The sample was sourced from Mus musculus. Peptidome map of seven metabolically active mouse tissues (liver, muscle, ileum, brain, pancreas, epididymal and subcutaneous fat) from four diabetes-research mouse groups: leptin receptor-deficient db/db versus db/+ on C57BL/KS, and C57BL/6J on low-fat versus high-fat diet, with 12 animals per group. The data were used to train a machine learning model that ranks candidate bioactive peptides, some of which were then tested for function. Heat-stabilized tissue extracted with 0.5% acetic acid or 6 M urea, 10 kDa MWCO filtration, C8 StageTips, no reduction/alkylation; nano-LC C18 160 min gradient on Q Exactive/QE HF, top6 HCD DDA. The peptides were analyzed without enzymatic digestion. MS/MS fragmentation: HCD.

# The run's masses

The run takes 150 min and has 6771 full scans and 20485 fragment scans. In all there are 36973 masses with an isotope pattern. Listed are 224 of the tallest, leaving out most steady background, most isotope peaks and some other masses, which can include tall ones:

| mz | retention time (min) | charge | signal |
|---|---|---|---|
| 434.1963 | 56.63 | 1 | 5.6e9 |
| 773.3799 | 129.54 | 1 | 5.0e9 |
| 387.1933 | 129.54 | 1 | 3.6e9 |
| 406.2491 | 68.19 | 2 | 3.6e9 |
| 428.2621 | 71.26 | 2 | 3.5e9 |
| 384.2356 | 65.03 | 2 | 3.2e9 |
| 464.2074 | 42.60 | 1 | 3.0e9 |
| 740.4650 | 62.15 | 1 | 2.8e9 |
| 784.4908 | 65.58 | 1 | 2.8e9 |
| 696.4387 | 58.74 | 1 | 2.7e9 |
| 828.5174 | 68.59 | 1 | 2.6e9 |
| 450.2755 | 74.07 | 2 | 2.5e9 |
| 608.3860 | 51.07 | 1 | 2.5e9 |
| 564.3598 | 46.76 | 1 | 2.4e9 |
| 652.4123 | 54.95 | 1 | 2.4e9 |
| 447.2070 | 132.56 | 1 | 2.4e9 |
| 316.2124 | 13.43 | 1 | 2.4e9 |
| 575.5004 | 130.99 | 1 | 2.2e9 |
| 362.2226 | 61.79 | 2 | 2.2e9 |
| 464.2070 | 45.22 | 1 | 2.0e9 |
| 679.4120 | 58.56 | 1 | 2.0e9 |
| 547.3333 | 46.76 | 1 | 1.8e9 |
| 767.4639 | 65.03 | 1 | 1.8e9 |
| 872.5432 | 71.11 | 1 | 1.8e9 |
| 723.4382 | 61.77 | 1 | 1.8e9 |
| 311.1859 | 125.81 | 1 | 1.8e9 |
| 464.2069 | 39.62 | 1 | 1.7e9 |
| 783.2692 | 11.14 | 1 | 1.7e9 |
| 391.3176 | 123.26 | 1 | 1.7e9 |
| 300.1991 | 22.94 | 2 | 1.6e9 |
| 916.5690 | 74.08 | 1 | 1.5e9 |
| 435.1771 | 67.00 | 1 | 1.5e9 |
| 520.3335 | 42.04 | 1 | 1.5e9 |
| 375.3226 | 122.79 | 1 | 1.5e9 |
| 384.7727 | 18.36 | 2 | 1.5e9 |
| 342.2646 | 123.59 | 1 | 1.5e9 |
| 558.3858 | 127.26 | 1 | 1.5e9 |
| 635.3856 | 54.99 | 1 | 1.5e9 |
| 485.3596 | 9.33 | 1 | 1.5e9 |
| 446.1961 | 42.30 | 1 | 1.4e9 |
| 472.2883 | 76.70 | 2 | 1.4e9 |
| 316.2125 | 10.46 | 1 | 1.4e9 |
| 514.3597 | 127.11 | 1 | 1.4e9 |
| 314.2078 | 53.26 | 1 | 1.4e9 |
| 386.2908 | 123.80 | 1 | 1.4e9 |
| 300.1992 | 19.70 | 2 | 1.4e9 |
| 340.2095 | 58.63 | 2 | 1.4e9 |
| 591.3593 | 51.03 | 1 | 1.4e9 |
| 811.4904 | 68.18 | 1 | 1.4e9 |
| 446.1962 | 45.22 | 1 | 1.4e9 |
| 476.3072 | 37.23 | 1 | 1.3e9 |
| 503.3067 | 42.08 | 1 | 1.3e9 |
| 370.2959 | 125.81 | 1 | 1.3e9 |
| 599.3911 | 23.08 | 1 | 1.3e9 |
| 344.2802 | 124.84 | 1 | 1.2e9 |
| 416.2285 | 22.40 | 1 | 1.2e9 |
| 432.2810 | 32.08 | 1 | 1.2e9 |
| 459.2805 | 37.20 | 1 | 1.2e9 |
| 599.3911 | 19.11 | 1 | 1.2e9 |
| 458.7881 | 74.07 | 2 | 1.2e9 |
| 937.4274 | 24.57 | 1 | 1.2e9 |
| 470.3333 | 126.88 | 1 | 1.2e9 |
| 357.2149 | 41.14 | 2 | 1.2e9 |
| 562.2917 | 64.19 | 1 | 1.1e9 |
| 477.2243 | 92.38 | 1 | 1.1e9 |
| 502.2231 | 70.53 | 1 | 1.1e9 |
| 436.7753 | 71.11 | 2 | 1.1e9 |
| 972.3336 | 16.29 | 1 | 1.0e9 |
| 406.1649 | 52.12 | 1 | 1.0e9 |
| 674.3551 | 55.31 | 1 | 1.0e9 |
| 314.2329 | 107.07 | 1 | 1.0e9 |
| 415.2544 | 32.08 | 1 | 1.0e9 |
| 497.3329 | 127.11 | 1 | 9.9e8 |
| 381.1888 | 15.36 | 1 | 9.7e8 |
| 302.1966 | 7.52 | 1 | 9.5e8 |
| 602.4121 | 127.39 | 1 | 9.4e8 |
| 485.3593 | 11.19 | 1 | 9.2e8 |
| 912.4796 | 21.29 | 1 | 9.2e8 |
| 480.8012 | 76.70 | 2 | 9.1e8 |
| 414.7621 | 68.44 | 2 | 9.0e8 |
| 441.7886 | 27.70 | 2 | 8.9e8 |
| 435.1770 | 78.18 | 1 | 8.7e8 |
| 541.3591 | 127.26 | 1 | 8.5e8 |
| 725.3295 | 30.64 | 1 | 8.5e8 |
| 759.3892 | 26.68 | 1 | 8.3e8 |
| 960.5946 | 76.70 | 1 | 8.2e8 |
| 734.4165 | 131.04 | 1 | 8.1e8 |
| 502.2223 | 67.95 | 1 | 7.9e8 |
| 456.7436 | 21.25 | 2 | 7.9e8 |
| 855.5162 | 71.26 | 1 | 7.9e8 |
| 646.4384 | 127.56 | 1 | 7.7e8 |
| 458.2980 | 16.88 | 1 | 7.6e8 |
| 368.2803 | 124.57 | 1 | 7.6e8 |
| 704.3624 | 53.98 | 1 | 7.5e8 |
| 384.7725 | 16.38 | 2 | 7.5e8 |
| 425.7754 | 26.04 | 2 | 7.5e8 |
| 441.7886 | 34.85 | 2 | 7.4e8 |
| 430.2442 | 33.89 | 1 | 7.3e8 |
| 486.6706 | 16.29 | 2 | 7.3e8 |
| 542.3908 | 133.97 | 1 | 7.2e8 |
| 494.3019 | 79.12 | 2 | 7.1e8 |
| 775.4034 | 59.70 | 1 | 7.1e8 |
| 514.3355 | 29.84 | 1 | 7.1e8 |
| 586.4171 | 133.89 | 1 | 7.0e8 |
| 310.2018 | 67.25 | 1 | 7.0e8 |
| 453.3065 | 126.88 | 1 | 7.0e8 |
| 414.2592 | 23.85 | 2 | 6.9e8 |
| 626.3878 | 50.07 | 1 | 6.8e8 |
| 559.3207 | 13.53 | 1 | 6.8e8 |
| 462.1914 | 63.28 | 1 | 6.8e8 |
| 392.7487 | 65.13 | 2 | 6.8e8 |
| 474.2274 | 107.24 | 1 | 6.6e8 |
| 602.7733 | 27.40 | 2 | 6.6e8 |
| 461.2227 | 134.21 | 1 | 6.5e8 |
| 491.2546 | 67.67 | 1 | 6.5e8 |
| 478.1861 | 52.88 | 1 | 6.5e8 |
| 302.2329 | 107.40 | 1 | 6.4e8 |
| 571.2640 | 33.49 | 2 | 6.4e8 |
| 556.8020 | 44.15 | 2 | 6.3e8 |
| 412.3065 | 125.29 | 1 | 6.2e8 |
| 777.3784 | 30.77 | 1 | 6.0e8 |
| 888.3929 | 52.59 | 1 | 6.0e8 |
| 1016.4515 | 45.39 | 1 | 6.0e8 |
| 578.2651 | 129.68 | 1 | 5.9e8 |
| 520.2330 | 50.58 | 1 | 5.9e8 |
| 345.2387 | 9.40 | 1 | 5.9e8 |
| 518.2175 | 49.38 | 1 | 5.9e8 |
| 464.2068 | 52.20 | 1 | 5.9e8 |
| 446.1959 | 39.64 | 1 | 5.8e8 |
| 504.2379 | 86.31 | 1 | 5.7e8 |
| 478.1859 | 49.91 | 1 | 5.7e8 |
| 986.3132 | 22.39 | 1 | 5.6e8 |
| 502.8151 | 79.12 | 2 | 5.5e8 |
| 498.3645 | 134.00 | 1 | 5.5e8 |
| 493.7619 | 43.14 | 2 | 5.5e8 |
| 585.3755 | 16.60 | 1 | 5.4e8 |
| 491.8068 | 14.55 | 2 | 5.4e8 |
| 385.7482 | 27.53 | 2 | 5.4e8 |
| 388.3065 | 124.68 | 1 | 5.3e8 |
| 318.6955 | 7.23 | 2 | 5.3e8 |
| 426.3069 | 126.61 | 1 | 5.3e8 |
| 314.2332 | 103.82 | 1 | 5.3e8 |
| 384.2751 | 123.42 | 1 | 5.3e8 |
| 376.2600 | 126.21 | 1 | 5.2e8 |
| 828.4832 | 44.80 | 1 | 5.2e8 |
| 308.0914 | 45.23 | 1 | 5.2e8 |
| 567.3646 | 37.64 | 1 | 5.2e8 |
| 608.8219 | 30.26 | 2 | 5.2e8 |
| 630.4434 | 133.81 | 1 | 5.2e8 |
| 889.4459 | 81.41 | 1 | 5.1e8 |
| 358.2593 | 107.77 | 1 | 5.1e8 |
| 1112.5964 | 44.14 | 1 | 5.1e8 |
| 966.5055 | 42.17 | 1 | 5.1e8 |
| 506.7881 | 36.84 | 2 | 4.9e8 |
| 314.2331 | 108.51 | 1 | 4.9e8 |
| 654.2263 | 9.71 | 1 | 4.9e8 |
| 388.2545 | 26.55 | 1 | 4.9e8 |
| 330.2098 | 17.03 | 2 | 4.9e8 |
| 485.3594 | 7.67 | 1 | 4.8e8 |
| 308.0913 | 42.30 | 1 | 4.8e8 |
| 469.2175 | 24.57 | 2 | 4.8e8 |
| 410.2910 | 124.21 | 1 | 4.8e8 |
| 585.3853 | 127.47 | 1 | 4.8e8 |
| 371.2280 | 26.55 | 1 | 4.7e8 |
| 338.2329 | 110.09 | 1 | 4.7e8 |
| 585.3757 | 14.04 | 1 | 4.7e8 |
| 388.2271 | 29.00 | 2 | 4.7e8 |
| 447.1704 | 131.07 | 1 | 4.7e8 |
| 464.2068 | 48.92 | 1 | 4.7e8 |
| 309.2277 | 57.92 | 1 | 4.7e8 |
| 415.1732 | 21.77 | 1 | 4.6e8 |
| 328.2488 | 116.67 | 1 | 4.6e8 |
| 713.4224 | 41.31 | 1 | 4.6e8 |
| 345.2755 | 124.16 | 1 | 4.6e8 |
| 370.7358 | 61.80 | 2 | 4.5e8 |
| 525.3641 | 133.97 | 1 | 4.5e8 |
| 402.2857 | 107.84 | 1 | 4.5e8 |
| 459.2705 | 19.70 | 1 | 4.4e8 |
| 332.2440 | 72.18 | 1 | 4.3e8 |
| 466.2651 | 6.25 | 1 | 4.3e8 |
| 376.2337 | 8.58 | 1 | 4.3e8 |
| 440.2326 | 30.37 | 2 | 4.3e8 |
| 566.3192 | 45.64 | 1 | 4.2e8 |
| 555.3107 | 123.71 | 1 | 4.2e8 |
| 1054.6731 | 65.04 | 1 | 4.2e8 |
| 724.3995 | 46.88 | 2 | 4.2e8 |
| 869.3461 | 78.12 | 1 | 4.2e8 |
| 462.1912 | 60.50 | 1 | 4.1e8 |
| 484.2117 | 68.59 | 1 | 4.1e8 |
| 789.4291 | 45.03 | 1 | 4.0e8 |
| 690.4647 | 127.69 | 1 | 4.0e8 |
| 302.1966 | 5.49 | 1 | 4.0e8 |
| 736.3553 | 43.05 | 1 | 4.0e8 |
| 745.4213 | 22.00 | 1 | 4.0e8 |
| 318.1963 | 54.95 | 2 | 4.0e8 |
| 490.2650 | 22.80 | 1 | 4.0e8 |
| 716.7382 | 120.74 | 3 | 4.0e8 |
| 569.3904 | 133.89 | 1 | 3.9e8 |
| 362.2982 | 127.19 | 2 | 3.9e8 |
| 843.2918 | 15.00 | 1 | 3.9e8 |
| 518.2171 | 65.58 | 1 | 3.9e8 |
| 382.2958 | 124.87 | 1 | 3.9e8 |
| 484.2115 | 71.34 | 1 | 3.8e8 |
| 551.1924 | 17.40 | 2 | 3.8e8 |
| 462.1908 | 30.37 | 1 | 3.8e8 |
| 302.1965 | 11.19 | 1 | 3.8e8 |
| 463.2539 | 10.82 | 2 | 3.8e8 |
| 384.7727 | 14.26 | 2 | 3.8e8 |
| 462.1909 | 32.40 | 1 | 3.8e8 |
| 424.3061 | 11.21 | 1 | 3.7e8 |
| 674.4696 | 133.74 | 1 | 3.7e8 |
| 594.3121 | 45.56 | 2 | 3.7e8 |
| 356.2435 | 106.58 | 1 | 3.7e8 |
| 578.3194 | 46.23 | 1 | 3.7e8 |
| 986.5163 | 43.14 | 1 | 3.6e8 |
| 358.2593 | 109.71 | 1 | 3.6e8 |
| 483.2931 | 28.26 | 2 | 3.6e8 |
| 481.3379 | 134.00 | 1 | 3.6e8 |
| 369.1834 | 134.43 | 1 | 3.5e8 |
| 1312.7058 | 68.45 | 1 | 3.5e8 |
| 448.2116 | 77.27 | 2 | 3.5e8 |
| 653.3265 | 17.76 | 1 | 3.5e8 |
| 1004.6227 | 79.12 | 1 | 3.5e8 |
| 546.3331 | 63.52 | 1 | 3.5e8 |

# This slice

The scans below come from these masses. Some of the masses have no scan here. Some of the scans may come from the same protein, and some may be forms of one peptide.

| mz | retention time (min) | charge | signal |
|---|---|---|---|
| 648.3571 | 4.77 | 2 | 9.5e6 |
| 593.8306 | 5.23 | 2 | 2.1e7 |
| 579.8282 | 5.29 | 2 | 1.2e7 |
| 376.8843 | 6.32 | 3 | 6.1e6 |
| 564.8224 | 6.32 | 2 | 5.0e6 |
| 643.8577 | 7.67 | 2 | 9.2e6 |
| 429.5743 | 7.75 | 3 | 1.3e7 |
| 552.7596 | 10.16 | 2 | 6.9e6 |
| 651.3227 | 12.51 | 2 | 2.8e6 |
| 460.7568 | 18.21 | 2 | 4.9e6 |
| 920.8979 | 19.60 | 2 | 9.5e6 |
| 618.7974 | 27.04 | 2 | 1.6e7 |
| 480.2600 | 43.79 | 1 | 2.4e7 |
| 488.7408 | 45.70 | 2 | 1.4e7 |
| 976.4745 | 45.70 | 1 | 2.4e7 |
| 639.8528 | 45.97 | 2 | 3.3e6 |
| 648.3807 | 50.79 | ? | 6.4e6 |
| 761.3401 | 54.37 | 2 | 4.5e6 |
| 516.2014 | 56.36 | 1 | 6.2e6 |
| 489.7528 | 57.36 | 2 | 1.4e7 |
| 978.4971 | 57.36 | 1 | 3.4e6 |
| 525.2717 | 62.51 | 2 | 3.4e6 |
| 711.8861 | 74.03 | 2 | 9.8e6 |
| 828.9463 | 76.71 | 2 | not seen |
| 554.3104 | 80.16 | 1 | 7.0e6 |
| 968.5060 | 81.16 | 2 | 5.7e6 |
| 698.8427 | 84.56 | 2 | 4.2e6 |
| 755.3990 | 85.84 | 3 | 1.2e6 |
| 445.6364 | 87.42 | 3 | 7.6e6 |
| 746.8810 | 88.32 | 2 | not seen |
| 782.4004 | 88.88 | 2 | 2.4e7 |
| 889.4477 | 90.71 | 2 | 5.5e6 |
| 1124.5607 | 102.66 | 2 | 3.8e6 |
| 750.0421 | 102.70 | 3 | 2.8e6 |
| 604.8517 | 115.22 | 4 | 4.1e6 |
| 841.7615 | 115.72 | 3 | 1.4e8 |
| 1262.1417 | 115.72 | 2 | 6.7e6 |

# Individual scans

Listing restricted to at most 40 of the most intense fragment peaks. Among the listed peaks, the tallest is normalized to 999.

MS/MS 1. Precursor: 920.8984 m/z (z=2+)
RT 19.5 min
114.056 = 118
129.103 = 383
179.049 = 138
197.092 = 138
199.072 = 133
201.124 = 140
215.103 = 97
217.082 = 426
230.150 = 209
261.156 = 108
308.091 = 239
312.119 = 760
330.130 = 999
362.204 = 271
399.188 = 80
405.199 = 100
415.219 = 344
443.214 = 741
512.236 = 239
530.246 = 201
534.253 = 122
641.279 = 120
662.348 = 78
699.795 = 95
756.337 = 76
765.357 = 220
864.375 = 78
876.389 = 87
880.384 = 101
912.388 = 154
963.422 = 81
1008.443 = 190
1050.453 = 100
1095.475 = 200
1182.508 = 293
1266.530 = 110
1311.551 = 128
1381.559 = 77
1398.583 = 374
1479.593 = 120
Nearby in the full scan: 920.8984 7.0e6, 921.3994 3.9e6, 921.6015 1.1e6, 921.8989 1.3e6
Rank 1: [+42.0106]-ATDISESSGADCKGDTKN [99%]
From: Density-regulated protein (Denr, Q9CQJ6)
Peak labels: 330.13 b3, 312.12 b3-H2O, 443.21 b4, 217.08 TD internal, 1398.58 y14, 415.22 a4, 1182.51 y12, 362.20 y3, 512.24 b5-H2O, 765.36 y7, 230.15 TK internal, 530.25 b5, 1095.48 y11, 1008.44 y10, 912.39 prec-NH3++, 201.12 IS internal, 197.09 b2-H2O, 199.07 TD-H2O internal, 1311.55 y13, 534.25 y5, 1479.59 b15, 641.28 b6-H2O, 114.06 b1, 261.16 y2, 880.38 y8, 215.10 b2, 699.80 y14++, 864.38 y17++, 662.35 y6, 1381.56 y14-NH3, 756.34 y15++

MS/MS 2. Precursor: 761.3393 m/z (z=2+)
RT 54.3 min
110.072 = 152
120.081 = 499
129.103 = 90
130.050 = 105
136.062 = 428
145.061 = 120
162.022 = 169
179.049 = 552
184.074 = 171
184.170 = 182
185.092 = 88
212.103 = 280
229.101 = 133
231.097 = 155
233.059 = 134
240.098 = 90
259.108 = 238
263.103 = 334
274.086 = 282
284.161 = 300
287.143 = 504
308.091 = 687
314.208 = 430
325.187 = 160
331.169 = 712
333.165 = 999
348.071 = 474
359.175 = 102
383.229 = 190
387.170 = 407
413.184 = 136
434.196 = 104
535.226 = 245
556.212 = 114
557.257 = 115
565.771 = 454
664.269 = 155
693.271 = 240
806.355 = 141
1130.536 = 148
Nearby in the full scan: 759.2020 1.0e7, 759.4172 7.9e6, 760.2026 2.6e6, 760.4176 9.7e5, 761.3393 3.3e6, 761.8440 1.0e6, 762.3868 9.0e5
Rank 1: none found

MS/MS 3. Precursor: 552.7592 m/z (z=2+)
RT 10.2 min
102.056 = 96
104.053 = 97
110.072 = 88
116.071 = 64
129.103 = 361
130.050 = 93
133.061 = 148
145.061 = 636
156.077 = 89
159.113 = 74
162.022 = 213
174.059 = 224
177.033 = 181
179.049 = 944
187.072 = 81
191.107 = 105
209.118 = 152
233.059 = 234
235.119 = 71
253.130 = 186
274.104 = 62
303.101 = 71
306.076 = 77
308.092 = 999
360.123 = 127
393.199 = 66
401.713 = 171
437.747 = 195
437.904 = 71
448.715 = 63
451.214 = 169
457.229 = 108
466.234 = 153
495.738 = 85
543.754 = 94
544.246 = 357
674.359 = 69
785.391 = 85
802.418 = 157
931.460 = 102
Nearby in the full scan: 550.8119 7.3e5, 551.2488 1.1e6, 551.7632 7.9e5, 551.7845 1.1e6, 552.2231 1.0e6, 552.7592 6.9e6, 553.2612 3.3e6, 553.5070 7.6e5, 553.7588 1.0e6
Rank 1: [+42.0106]-MEGAKRADAN [99%]
From: Exosome complex component RRP46 (Exosc5, Q9CRA8)
Peak labels: 544.25 prec-NH3++, 174.06 b1, 401.71 y8++, 451.21 b8++, 802.42 y8, 466.23 y9++, 133.06 y1, 360.12 b3, 457.23 y9-H2O++, 931.46 y9, 104.05 immonium M, 102.06 immonium E, 543.75 prec-H2O++, 785.39 y8-NH3, 187.07 y2-NH3, 303.10 b2, 674.36 y6, 393.20 y8-NH3++

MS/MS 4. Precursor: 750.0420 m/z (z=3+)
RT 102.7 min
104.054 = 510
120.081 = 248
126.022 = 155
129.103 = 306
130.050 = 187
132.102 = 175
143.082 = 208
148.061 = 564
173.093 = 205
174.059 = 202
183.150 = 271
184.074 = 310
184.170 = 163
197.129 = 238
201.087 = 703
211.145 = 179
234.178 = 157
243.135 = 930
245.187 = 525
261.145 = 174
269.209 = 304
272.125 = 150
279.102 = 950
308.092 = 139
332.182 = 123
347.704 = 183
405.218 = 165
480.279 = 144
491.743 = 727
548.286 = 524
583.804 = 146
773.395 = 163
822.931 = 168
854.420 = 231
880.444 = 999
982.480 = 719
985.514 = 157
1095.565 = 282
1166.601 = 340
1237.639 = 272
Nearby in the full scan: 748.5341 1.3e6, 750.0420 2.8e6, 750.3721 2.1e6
Rank 1: [+42.0106]-ASESGKLWGGRFVGAVDPIME [90%]
From: Argininosuccinate lyase (Asl, Q91YI0)
Peak labels: 880.44 b17++, 279.10 y2, 201.09 b2, 148.06 y1, 104.05 immonium M, 120.08 immonium F, 173.09 a2, 130.05 y1-H2O, 822.93 b16++, 773.40 b15++, 985.51 b19++

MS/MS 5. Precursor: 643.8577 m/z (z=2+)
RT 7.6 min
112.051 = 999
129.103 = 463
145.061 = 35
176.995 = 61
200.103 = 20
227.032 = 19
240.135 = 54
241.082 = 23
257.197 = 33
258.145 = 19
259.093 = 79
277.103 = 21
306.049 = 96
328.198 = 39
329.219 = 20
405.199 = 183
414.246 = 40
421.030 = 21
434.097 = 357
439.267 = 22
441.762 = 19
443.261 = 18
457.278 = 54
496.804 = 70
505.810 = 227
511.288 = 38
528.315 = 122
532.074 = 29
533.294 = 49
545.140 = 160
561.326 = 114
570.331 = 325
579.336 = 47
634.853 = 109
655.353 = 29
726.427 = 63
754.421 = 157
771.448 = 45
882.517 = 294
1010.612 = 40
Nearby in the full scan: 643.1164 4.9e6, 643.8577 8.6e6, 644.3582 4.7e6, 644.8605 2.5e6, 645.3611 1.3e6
Rank 1: ASVRGPSVKKEE [99%]
From: B-cell receptor-associated protein 31 (Bcap31, Q61335)
Peak labels: 570.33 b11++, 882.52 b9, 505.81 b10++, 405.20 y3, 754.42 b8, 561.33 b11-H2O++, 634.85 prec-H2O++, 259.09 y2-H2O, 496.80 b10-H2O++, 726.43 a8, 240.14 b3-H2O, 533.29 y4, 414.25 b4, 1010.61 b10, 655.35 b7, 277.10 y2, 441.76 b9++, 258.15 b3

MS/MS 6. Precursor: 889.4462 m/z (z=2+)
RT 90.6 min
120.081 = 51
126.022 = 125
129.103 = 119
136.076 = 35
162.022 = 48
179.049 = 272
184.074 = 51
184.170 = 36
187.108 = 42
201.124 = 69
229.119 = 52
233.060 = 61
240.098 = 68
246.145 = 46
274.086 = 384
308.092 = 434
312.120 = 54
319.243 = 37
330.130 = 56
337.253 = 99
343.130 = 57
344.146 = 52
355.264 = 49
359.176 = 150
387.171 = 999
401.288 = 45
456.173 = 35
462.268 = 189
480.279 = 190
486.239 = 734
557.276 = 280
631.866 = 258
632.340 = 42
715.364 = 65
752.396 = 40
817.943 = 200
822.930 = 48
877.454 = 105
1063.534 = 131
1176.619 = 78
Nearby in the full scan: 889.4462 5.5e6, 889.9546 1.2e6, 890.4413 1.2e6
Rank 1: [+42.0106]-ASESGKLWGGRFVGAVD [90%]
From: Argininosuccinate lyase (Asl, Q91YI0)
Peak labels: 1063.53 y10, 877.45 y9, 1176.62 y11, 715.36 b7, 330.13 b3, 312.12 b3-H2O, 120.08 immonium F, 822.93 b16++, 456.17 b5-H2O

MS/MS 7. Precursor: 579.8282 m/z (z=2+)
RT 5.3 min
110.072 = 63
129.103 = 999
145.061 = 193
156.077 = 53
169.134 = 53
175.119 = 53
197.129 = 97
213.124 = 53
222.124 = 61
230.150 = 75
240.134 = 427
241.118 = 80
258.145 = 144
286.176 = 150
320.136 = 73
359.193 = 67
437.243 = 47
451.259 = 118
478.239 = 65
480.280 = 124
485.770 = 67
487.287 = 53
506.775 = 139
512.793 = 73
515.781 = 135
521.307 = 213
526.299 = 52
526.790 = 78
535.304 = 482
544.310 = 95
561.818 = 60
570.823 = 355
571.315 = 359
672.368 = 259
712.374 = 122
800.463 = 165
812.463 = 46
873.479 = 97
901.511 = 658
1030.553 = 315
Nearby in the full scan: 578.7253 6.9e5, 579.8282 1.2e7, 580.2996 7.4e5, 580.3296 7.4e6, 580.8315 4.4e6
Rank 1: KETKTREPVA [99%]
From: TLC domain-containing protein 2 (Tlcd2, Q8VC26)
Peak labels: 901.51 y8, 535.30 b9++, 240.13 b2-H2O, 571.32 y5, 570.82 prec-H2O++, 1030.55 y9, 672.37 y6, 800.46 y7, 286.18 y3, 258.15 b2, 506.78 y9-H2O++, 515.78 y9++, 451.26 y8++, 197.13 PV internal, 873.48 b7, 241.12 b2-NH3, 526.79 b9-NH3++, 230.15 a2, 359.19 b3, 485.77 b8++, 169.13 PV-CO internal, 487.29 b4, 526.30 b9-H2O++, 437.24 b7++

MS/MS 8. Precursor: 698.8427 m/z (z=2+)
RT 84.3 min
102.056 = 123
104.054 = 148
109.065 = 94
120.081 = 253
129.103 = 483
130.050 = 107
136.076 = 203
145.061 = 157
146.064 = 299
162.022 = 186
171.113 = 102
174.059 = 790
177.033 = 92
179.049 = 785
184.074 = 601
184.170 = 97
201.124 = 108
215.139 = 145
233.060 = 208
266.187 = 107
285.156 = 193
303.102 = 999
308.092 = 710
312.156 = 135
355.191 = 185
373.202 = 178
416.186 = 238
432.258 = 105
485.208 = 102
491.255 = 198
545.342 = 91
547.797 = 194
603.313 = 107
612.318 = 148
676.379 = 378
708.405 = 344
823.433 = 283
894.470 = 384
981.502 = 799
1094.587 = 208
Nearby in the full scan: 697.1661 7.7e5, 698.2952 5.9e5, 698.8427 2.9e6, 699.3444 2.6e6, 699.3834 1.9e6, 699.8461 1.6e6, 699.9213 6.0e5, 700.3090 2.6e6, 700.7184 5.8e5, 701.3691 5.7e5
Rank 1: [+42.0106]-MELSADYLREK [99%]
From: BolA-like protein 2 (Bola2, Q8BGS2)
Peak labels: 303.10 b2, 981.50 y8, 174.06 b1, 129.10 y1-H2O, 894.47 y7, 708.41 y5, 146.06 a1, 823.43 y6, 416.19 b3, 1094.59 y9, 136.08 immonium Y, 491.26 y8++, 547.80 y9++, 104.05 immonium M, 612.32 y10++, 102.06 immonium E, 201.12 LS internal, 603.31 y10-H2O++, 432.26 y3, 485.21 b4-H2O, 545.34 y4

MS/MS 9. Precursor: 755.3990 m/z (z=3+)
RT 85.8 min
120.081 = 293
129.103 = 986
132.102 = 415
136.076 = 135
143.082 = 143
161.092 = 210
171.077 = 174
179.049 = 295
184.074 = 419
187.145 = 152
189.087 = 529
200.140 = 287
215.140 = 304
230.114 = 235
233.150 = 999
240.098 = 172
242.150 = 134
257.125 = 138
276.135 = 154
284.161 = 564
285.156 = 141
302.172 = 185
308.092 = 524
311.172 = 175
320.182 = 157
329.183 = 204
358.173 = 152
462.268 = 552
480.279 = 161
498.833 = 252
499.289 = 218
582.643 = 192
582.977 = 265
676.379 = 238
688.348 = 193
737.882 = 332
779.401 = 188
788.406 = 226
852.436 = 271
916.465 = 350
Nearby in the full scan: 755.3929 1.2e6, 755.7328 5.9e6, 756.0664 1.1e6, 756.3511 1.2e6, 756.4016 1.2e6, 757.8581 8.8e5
Rank 1: AKEAVEQFQKTDVTQQLSTL [99%]
From: Apolipoprotein A-IV (Apoa4, P06728)
Peak labels: 233.15 y2, 189.09 ST internal, 132.10 y1, 916.47 b16++, 737.88 b13++, 215.14 y2-H2O, 120.08 immonium F, 200.14 b2, 852.44 b15++, 230.11 TQ internal, 788.41 b14++, 499.29 b5, 161.09 ST-CO internal, 329.18 b3, 688.35 b12++, 779.40 b14-H2O++, 302.17 y3-H2O, 311.17 b3-H2O, 171.08 ST-H2O internal, 320.18 y3, 276.14 QF internal, 358.17 TQQ internal, 257.13 QQ internal, 242.15 QL internal

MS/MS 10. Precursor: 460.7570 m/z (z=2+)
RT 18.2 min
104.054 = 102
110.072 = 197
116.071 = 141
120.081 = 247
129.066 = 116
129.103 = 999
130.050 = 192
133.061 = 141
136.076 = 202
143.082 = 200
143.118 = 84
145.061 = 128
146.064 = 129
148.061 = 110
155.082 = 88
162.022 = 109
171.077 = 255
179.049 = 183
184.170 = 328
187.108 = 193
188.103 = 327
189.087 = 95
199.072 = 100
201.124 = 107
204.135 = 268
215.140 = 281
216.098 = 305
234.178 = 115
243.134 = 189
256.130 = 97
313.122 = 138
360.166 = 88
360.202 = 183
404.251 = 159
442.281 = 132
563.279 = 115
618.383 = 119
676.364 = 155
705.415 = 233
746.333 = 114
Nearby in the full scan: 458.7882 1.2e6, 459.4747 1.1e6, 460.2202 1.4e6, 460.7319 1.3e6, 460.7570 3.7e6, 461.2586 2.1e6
Rank 1: NTSTLSLKG [99%]
From: TLC domain-containing protein 2 (Tlcd2, Q8VC26)
Peak labels: 188.10 a2, 216.10 b2, 204.14 y2, 705.42 y7, 187.11 y2-NH3, 404.25 y4, 618.38 y6, 199.07 b2-NH3

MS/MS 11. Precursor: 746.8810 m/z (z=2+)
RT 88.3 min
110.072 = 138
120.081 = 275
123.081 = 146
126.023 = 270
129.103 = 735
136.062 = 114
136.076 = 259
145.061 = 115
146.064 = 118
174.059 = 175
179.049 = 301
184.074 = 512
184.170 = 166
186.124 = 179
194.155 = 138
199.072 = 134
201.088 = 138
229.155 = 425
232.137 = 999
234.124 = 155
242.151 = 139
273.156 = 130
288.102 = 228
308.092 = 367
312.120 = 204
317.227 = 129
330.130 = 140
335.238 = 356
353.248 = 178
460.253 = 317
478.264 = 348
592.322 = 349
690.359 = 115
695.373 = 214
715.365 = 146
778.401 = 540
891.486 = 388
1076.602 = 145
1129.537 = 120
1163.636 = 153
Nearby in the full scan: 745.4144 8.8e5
Compared with scan 6, this peptide measures about 285.13 Da lighter. The peaks in common include scan 6's b3 and b7. Shifted by that mass: scan 6's y9 to 592.32 (y6 here), y10 to 778.40 (y7 here), y11 to 891.49 (y8 here).
Rank 1: [+42.0106]-ASESGKLWGGRFVG [99%]
From: Argininosuccinate lyase (Asl, Q91YI0)
Peak labels: 778.40 y7, 891.49 y8, 592.32 y6, 120.08 immonium F, 312.12 b3-H2O, 1163.64 y11, 715.37 b7, 1076.60 y10, 330.13 b3, 201.09 b2, 273.16 SGK internal, 690.36 y13++

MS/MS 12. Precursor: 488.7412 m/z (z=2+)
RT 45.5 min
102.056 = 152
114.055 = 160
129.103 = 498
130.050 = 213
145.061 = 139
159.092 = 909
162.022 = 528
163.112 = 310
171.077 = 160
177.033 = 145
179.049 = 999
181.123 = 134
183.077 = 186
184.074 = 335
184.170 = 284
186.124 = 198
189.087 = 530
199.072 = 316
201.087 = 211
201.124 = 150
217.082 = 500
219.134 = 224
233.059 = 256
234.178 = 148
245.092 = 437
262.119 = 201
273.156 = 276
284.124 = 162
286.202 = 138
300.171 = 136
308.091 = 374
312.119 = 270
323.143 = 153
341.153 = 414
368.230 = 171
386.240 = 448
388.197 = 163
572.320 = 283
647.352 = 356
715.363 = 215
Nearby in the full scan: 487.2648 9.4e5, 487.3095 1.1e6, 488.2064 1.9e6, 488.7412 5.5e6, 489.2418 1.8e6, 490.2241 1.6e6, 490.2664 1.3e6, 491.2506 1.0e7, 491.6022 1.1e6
Compared with scan 11, this peptide measures about 516.28 Da lighter. Shared peaks include scan 11's b2 and b7. Moved by the same mass: scan 11's y7 to 262.12 (y2 here), y11 to 647.35 (y6 here).
Rank 1: [+42.0106]-ASESGKLWG [99%]
From: Argininosuccinate lyase (Asl, Q91YI0)
Peak labels: 159.09 immonium W, 386.24 SGKL internal, 647.35 y6, 273.16 SGK internal, 312.12 b3-H2O, 715.36 b7, 201.09 b2, 262.12 y2, 183.08 b2-H2O, 114.06 b1, 102.06 immonium E

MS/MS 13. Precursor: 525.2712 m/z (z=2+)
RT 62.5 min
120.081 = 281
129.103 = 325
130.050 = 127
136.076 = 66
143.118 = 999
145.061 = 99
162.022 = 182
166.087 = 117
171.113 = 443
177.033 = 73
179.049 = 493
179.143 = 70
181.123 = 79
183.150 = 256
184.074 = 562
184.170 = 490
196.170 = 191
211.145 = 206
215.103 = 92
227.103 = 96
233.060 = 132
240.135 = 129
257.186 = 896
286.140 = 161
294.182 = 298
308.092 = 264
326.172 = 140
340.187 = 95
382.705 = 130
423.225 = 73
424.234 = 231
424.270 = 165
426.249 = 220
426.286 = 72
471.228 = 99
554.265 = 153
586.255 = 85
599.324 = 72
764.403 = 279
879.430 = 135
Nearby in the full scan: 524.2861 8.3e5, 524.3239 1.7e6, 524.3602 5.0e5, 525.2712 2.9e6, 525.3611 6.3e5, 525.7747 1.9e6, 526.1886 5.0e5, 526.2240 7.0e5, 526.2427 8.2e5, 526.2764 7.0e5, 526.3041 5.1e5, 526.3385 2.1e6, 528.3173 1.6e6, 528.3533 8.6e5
Rank 1: AVDPIMEKF [99%]
From: Argininosuccinate lyase (Asl, Q91YI0)
Peak labels: 143.12 a2, 171.11 b2, 294.18 y2, 120.08 immonium F, 764.40 y6, 286.14 b3, 554.27 y4, 326.17 DPI internal, 879.43 y7, 382.71 y6++, 166.09 y1, 471.23 PIME internal, 423.23 y3, 599.32 PIMEK internal

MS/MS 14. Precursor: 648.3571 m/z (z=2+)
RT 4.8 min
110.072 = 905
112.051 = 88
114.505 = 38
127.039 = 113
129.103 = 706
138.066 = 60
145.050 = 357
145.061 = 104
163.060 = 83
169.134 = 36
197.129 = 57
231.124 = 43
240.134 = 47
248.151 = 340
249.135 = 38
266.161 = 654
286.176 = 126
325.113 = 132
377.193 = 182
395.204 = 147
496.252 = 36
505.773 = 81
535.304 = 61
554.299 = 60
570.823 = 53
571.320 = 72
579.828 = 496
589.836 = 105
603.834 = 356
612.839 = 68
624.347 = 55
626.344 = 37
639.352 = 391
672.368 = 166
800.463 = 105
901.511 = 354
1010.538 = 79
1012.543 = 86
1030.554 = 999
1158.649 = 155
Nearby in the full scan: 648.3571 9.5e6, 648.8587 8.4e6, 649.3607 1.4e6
Against scan 7, the neutral mass is about 137.06 Da heavier. The peaks in common include scan 7's y3, y5, y6, y7, y8 and y9. Shifted by that mass, divided by the ion's charge: scan 7's b2 to 395.20 (b3 here), b3 to 496.25 (b4 here), b4 to 624.35 (b5 here), b7 to 1010.54 (b8 here), b7++ to 505.77 (b8++ here).
Rank 1: HKETKTREPVA [99%]
From: TLC domain-containing protein 2 (Tlcd2, Q8VC26)
Peak labels: 1030.55 y9, 110.07 immonium H, 266.16 b2, 579.83 y10++, 639.35 prec-H2O++, 603.83 b10++, 901.51 y8, 248.15 b2-H2O, 377.19 b3-H2O, 672.37 y6, 1158.65 y10, 395.20 b3, 286.18 y3, 800.46 y7, 1012.54 y9-H2O, 505.77 b8++, 1010.54 b8, 571.32 y5, 554.30 b9++, 197.13 PV internal, 624.35 b5, 570.82 y10-H2O++, 249.14 b2-NH3, 496.25 b4, 169.13 PV-CO internal

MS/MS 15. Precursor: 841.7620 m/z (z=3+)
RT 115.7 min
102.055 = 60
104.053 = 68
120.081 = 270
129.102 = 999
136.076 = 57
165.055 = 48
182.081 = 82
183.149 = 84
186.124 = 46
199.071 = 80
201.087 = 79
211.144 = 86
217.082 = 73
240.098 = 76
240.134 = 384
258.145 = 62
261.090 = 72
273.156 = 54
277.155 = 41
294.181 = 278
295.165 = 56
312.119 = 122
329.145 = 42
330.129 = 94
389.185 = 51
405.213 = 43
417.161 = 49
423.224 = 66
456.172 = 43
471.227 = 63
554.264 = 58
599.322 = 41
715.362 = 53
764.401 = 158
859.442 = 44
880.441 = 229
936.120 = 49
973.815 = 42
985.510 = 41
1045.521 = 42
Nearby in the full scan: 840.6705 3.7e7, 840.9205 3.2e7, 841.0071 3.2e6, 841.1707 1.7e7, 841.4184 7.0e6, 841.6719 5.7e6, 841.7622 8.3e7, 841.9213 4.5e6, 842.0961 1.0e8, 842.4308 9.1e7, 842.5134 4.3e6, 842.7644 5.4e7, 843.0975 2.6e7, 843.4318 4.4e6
Compared with scan 4, the neutral mass is about 275.16 Da heavier. Shared peaks include that scan's b2, b17++ and b19++. Shifted by that mass: that scan's y1 to 423.22 (y3 here), y2 to 554.26 (y4 here).
Rank 1: [+42.0106]-ASESGKLWGGRFVGAVDPIMEKF [90%]
From: Argininosuccinate lyase (Asl, Q91YI0)
Peak labels: 240.13 EK-H2O internal, 294.18 y2, 120.08 immonium F, 880.44 b17++, 764.40 y6, 312.12 b3-H2O, 330.13 b3, 211.14 PI internal, 183.15 PI-CO internal, 199.07 SE-H2O internal, 201.09 b2, 217.08 SE internal, 261.09 ME internal, 104.05 immonium M, 423.22 y3, 471.23 PIME internal, 258.15 EK internal, 102.06 immonium E, 554.26 y4, 273.16 SGK internal, 715.36 b7, 389.19 MEK internal, 417.16 b4, 186.12 GK internal, 405.21 y3-H2O, 456.17 b5-H2O, 277.16 y2-NH3, 985.51 b19++, 599.32 PIMEK internal

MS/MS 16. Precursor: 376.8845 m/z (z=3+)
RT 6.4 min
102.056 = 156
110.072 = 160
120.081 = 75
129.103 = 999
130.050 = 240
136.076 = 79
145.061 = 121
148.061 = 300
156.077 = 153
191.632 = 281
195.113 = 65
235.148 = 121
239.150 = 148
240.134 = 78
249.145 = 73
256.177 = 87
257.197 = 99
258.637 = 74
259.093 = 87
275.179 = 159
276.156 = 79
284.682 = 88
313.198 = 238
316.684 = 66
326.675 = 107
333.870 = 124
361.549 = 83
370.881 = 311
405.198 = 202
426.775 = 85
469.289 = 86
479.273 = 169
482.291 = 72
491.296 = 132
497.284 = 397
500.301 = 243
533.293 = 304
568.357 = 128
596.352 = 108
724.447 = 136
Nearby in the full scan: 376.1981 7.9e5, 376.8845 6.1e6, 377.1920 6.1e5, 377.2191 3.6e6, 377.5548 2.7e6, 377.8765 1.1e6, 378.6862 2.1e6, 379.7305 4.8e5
Compared with scan 5, the neutral mass is about 158.07 Da lighter. The peaks in common include scan 5's y3 and y4. Moved by the same mass, divided by the ion's charge: that scan's b4 to 256.18 (b2 here), b7 to 497.28 (b5 here), b8 to 596.35 (b6 here), b9 to 724.45 (b7 here), b10++ to 426.78 (b8++ here).
Rank 1: VRGPSVKKEE [99%]
From: B-cell receptor-associated protein 31 (Bcap31, Q61335)
Peak labels: 497.28 b5, 370.88 prec-H2O+++, 533.29 y4, 148.06 y1, 130.05 y1-H2O, 313.20 b3, 405.20 y3, 479.27 b5-H2O, 102.06 immonium E, 239.15 b2-NH3, 724.45 b7, 491.30 b9++, 568.36 a6, 596.35 b6, 257.20 KK internal, 259.09 y2-H2O, 256.18 b2, 469.29 a5, 426.78 b8++, 120.08 b2-NH3++, 258.64 y4-NH3++, 249.15 b5++, 482.29 b9-H2O++, 316.68 y5++

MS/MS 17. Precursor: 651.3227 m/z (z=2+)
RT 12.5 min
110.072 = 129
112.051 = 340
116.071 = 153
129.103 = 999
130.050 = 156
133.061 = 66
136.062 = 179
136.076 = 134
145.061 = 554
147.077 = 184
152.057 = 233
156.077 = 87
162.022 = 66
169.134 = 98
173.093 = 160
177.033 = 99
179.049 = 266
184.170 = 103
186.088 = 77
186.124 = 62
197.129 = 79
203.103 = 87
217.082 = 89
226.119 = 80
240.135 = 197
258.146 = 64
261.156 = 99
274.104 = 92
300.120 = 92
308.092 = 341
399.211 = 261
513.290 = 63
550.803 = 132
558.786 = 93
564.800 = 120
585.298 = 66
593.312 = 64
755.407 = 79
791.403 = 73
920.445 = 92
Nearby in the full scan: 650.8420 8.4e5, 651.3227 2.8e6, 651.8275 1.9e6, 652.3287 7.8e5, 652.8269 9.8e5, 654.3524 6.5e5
Rank 1: [+42.0106]-ADAEKNAVAEKN [55%]; alternatively SGTTAEPVKNNSP [5%]; alternatively something unlisted [40%]
The evidence is split between these peptides.
From: Outer kinetochore KNL1 complex subunit ZWINT (Zwint, Q9CQU5), if the peptide is right
Peak labels (best match): 261.16 y2, 300.12 b3, 133.06 y1, 585.30 b11++

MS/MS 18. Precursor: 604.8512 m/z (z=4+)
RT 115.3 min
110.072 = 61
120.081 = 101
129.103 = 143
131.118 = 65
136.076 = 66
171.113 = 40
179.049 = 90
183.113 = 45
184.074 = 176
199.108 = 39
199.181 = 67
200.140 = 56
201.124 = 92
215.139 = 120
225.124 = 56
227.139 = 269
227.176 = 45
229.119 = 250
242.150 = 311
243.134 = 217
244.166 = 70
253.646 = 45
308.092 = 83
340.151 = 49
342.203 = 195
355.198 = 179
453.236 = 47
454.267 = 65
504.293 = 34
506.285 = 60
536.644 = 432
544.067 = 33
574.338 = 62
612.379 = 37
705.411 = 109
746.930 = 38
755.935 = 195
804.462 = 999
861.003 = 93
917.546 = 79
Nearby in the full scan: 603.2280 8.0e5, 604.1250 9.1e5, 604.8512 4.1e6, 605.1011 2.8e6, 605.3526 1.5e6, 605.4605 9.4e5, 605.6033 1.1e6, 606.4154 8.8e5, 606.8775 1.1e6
Rank 1: [+42.0106]-ALQVELIPTGEIIRVVHPHRP [99%]
From: Unconventional myosin-Ic (Myo1c, Q9WTI7)
Peak labels: 804.46 y14++, 536.64 y14+++, 242.15 LQ internal, 227.14 b2, 229.12 VE internal, 243.13 EL internal, 342.20 VEL internal, 755.94 y13++, 355.20 b3, 215.14 EL-CO internal, 705.41 y12++, 861.00 y15++, 201.12 VE-CO internal, 917.55 y16++, 199.18 LI-CO internal, 454.27 b4, 574.34 y15+++, 110.07 immonium H, 506.29 y4, 225.12 EL-H2O internal, 253.65 y4++, 227.18 LI internal, 171.11 PT-CO internal, 199.11 PT internal, 746.93 y13-H2O++, 612.38 y10++, 504.29 y13+++

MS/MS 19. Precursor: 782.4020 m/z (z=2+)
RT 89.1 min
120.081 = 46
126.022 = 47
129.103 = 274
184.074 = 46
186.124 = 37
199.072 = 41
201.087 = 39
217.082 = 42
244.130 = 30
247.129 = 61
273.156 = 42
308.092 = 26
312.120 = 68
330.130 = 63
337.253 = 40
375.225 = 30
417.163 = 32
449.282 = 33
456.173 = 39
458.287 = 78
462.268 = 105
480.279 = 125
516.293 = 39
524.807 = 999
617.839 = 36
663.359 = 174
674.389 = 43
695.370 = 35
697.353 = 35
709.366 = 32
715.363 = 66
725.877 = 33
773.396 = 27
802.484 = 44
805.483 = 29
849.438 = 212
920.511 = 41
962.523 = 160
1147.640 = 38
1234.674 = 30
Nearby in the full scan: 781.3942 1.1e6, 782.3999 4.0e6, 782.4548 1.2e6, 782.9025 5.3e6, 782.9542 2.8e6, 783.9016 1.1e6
Against scan 11, the neutral mass is about 71.04 Da heavier. Shared peaks include scan 11's b2, b3 and b7. Moved by the same mass: that scan's y6 to 663.36 (y7 here), y7 to 849.44 (y8 here), y8 to 962.52 (y9 here), y10 to 1147.64 (y11 here), y11 to 1234.67 (y12 here).
Rank 1: [+42.0106]-ASESGKLWGGRFVGA [99%]
From: Argininosuccinate lyase (Asl, Q91YI0)
Peak labels: 849.44 y8, 663.36 y7, 962.52 y9, 312.12 b3-H2O, 715.36 b7, 330.13 b3, 120.08 immonium F, 273.16 SGK internal, 456.17 b5-H2O, 201.09 b2, 1147.64 y11, 617.84 y12++, 697.35 b7-H2O, 725.88 y14++, 417.16 b4, 709.37 b13++, 1234.67 y12, 773.40 prec-H2O++

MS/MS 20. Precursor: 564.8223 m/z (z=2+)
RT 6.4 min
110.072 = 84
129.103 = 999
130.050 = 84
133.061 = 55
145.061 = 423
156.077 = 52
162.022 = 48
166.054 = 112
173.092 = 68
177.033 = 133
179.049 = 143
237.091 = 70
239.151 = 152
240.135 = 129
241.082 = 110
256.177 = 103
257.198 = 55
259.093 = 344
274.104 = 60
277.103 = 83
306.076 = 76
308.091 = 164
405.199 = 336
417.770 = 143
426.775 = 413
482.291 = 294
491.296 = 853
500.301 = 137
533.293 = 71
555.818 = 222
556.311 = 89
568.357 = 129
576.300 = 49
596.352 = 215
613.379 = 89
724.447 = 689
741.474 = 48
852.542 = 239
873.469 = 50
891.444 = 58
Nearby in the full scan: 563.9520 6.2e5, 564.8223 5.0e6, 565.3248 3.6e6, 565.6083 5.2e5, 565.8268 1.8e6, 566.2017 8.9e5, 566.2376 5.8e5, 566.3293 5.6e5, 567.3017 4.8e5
The same neutral mass as scan 16, at another charge and at about the same time. Shared peaks include that scan's b2, b6, b7, b8++, b9++, y3 and y4.
Rank 1: VRGPSVKKEE [99%]
From: B-cell receptor-associated protein 31 (Bcap31, Q61335)
Peak labels: 491.30 b9++, 724.45 b7, 426.78 b8++, 259.09 y2-H2O, 405.20 y3, 482.29 b9-H2O++, 852.54 b8, 555.82 prec-H2O++, 596.35 b6, 239.15 b2-NH3, 417.77 b8-H2O++, 568.36 a6, 256.18 b2, 556.31 prec-NH3++, 130.05 y1-H2O, 277.10 y2, 533.29 y4, 257.20 KK internal, 873.47 y8

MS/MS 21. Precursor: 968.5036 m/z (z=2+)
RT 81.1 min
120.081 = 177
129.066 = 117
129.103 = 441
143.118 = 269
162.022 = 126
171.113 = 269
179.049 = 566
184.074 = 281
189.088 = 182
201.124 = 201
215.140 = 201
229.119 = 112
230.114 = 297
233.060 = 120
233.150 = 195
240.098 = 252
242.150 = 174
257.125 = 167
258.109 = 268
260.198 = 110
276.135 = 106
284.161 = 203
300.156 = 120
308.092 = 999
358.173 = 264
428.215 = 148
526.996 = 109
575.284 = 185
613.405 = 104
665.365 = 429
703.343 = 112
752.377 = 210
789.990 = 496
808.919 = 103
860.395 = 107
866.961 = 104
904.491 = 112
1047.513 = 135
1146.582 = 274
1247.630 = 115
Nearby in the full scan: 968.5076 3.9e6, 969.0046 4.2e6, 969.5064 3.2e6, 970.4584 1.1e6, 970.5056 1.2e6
Rank 1: AVEQFQKTDVTQQLSTL [99%]
From: Apolipoprotein A-IV (Apoa4, P06728)
Peak labels: 1146.58 b10, 171.11 b2, 143.12 a2, 358.17 TQQ internal, 752.38 b13++, 215.14 y2-H2O, 233.15 y2, 575.28 b5, 120.08 immonium F, 428.22 b4, 1047.51 b9, 300.16 b3, 1247.63 b11, 703.34 b6, 808.92 b14++

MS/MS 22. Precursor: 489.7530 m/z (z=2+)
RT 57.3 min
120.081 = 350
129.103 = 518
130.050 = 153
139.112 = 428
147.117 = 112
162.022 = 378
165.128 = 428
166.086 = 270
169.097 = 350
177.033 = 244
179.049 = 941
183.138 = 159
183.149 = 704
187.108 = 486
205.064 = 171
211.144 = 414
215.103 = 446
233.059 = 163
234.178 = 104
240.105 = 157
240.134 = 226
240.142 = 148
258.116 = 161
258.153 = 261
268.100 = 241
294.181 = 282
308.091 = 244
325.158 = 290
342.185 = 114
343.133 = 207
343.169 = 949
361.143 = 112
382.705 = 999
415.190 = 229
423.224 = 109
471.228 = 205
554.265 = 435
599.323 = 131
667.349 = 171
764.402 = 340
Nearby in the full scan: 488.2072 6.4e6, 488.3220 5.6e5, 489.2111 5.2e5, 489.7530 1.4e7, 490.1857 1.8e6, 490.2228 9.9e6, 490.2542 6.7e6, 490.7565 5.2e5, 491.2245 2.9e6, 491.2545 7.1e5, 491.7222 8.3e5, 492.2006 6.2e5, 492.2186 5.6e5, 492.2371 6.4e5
Relative to scan 13, the neutral mass is about 71.04 Da lighter. Recurring here: scan 13's y1, y2, y3, y4, y6 and y6++. Moved by the same mass: that scan's b3 to 215.10 (b2 here).
Rank 1: VDPIMEKF [99%]
From: Argininosuccinate lyase (Asl, Q91YI0)
Peak labels: 382.71 y6++, 187.11 a2, 215.10 b2, 554.27 y4, 120.08 immonium F, 764.40 y6, 294.18 y2, 166.09 y1, 471.23 PIME internal, 667.35 y5, 599.32 PIMEK internal, 342.19 PIM internal, 423.22 y3

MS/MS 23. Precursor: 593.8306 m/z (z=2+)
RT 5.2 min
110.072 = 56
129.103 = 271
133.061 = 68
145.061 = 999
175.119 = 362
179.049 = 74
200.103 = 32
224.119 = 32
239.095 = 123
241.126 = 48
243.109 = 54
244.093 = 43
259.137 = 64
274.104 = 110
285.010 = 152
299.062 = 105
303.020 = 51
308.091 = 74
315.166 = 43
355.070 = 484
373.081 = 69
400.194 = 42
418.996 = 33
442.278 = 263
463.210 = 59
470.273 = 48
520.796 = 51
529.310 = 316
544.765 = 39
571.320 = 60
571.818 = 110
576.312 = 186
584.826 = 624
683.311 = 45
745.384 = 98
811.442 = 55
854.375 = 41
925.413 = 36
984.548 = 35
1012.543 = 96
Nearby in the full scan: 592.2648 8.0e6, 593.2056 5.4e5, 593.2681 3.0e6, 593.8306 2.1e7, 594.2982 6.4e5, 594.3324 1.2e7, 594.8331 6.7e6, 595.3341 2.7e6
Rank 1: ETKTREPVAR [90%]
From: TLC domain-containing protein 2 (Tlcd2, Q8VC26)
Peak labels: 584.83 prec-H2O++, 175.12 y1, 529.31 y9++, 442.28 y4, 745.38 b6, 1012.54 b9, 571.32 y5, 811.44 y7-NH3, 520.80 y9-NH3++, 470.27 y8-NH3++, 984.55 a9

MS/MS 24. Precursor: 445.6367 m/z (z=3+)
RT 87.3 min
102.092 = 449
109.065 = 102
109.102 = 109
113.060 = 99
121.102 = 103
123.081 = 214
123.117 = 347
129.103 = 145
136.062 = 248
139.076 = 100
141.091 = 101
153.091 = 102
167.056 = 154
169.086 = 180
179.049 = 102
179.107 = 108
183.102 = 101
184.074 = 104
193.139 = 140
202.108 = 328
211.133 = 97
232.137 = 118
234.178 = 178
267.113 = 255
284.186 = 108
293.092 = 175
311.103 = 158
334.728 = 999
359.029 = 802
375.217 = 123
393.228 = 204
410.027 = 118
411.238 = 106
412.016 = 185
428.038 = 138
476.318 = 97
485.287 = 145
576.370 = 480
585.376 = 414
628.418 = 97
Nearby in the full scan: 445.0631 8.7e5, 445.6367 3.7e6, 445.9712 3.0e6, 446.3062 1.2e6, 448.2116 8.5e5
Rank 1: no confident match

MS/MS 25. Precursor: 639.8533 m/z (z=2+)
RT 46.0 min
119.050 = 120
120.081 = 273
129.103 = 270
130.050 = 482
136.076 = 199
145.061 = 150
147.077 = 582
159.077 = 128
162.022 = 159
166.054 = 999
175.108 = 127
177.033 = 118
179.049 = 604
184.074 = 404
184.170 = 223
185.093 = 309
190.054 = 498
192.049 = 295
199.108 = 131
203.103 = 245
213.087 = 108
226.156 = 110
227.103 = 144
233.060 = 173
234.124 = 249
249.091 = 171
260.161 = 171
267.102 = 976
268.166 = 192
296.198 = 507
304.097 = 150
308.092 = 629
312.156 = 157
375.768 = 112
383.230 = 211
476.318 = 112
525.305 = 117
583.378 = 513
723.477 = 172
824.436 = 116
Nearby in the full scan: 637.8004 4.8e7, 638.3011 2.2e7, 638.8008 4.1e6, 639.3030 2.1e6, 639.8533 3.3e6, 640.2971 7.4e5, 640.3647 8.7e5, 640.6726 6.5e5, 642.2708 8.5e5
Rank 1: TTSPKLITGLTM[+15.9949] [90%]
From: NADH-ubiquinone oxidoreductase chain 4 (Mtnd4, P03911)
Peak labels: 166.05 y1, 267.10 y2, 185.09 b2-H2O, 203.10 b2, 249.09 y2-H2O, 175.11 a2

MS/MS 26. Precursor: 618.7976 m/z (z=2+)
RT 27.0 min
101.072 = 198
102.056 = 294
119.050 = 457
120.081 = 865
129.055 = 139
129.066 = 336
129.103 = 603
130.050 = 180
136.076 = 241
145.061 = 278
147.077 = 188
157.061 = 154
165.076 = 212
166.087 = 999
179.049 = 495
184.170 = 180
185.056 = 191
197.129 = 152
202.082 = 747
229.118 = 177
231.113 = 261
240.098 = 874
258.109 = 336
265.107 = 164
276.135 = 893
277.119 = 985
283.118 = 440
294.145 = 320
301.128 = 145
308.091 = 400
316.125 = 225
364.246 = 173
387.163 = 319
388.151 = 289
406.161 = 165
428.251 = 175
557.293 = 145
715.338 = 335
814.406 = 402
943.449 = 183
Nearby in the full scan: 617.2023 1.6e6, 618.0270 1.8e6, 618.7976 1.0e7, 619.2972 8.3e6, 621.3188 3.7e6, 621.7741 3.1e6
Rank 1: SNNAKEAVEQF [99%]
From: Apolipoprotein A-IV (Apoa4, P06728)
Peak labels: 166.09 y1, 277.12 y2-NH3, 276.14 y2-H2O, 240.10 EQ-H2O internal, 120.08 immonium F, 202.08 b2, 814.41 b8, 258.11 EQ internal, 715.34 b7, 294.15 y2, 387.16 b4, 102.06 immonium E, 316.13 b3, 101.07 immonium Q, 185.06 b2-NH3, 943.45 b9, 229.12 VE internal, 428.25 KEAV internal, 406.16 y3-NH3

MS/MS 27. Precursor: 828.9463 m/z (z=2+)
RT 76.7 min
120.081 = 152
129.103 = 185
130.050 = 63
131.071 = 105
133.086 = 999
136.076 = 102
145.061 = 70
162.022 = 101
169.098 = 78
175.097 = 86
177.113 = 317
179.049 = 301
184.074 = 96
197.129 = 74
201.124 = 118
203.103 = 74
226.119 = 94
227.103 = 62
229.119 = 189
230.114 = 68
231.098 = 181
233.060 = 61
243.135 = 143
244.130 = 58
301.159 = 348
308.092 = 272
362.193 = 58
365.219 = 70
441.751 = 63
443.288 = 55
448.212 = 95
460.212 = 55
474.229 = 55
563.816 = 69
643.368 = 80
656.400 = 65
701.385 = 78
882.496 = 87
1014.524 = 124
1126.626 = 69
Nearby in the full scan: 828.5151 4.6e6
Rank 1: KDISSAVQANPALTEL [90%]
From: Ribonuclease inhibitor (Rnh1, Q91VI7)
Peak labels: 243.14 y2-H2O, 1014.52 b10, 226.12 b2-H2O, 643.37 y6, 701.39 b7, 227.10 b2-NH3, 244.13 b2, 362.19 y3

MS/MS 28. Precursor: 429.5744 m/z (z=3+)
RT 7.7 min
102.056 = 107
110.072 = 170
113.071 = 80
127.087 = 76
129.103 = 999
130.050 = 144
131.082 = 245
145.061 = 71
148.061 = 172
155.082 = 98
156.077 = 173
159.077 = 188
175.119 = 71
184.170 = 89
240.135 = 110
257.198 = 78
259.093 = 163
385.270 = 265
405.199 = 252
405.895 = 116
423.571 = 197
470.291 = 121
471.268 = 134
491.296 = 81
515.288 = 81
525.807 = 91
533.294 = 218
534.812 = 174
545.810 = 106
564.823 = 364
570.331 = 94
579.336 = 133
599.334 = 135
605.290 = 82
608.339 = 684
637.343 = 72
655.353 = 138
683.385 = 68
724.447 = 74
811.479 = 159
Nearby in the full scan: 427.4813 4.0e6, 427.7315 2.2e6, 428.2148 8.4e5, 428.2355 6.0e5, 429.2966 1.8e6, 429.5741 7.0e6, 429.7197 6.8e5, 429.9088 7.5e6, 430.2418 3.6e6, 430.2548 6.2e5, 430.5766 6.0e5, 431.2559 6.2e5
Same neutral mass as scan 5, at another charge and at about the same time. Shared peaks include scan 5's b7, b11++, y3 and y4.
Rank 1: ASVRGPSVKKEE [99%]
From: B-cell receptor-associated protein 31 (Bcap31, Q61335)
Peak labels: 608.34 y11++, 564.82 y10++, 405.20 y3, 131.08 a2, 533.29 y4, 423.57 prec-H2O+++, 159.08 b2, 148.06 y1, 259.09 y2-H2O, 130.05 y1-H2O, 655.35 b7, 599.33 y11-H2O++, 471.27 b5, 405.90 y11+++, 240.14 b3-H2O, 102.06 immonium E, 155.08 GP internal, 570.33 b11++, 515.29 y9++, 257.20 KK internal, 127.09 GP-CO internal, 637.34 b7-H2O

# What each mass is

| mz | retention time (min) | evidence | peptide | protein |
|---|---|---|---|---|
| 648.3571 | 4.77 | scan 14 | HKETKTREPVA | Tlcd2 |
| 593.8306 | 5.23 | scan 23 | ETKTREPVAR | Tlcd2 |
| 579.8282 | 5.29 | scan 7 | KETKTREPVA | Tlcd2 |
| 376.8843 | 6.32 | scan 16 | VRGPSVKKEE | Bcap31 |
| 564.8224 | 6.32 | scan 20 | VRGPSVKKEE | Bcap31 |
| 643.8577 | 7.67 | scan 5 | ASVRGPSVKKEE | Bcap31 |
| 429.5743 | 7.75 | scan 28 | ASVRGPSVKKEE | Bcap31 |
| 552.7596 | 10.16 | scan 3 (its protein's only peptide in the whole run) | [+42.0106]-MEGAKRADAN | Exosc5 (rests on one peptide) |
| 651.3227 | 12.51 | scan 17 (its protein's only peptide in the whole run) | [+42.0106]-ADAEKNAVAEKN (uncertain) | Zwint, if the peptide is right (rests on one peptide) |
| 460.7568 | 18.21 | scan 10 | NTSTLSLKG | Tlcd2 |
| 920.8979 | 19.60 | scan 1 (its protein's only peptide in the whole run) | [+42.0106]-ATDISESSGADCKGDTKN | Denr (rests on one peptide) |
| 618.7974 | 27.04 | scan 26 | SNNAKEAVEQF | Apoa4 |
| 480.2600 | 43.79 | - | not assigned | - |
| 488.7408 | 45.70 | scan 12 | [+42.0106]-ASESGKLWG | Asl |
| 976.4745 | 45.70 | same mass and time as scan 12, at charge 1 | [+42.0106]-ASESGKLWG | Asl |
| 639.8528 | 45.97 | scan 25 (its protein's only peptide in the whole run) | TTSPKLITGLTM[+15.9949] | Mtnd4 (rests on one peptide) |
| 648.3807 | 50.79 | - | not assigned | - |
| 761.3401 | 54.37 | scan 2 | not assigned | - |
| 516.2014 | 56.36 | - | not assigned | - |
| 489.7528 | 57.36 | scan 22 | VDPIMEKF | Asl |
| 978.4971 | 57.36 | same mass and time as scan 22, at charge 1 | VDPIMEKF | Asl |
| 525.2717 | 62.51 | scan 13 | AVDPIMEKF | Asl |
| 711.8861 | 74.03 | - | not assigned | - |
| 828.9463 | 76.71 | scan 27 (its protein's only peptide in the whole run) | KDISSAVQANPALTEL | Rnh1 (rests on one peptide) |
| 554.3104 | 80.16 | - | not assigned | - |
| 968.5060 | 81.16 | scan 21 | AVEQFQKTDVTQQLSTL | Apoa4 |
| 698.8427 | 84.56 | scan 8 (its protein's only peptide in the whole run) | [+42.0106]-MELSADYLREK | Bola2 (rests on one peptide) |
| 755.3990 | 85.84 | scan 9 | AKEAVEQFQKTDVTQQLSTL | Apoa4 |
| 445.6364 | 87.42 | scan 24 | not assigned | - |
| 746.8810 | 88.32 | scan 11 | [+42.0106]-ASESGKLWGGRFVG | Asl |
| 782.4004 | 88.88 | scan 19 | [+42.0106]-ASESGKLWGGRFVGA | Asl |
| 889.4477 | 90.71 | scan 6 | [+42.0106]-ASESGKLWGGRFVGAVD | Asl |
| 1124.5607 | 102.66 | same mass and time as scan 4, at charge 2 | [+42.0106]-ASESGKLWGGRFVGAVDPIME | Asl |
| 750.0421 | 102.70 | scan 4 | [+42.0106]-ASESGKLWGGRFVGAVDPIME | Asl |
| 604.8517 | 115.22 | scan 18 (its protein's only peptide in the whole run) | [+42.0106]-ALQVELIPTGEIIRVVHPHRP | Myo1c (rests on one peptide) |
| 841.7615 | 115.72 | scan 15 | [+42.0106]-ASESGKLWGGRFVGAVDPIMEKF | Asl |
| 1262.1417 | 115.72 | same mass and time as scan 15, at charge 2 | [+42.0106]-ASESGKLWGGRFVGAVDPIMEKF | Asl |

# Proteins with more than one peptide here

- Scans 4, 6, 11, 12, 13, 15, 19 and 22: 8 peptides of Argininosuccinate lyase (Asl, Q91YI0). These scans cover residues 2-24 of its 464 residues.
- Scans 5, 16, 20 and 28: 2 peptides of B-cell receptor-associated protein 31 (Bcap31, Q61335). These scans cover residues 234-245 of its 245 residues.
- Scans 7, 10, 14 and 23: 4 peptides of TLC domain-containing protein 2 (Tlcd2, Q8VC26). These scans cover residues 237-257 of its 310 residues.
- Scans 9, 21 and 26: 3 peptides of Apolipoprotein A-IV (Apoa4, P06728). These scans cover residues 39-61 of its 395 residues.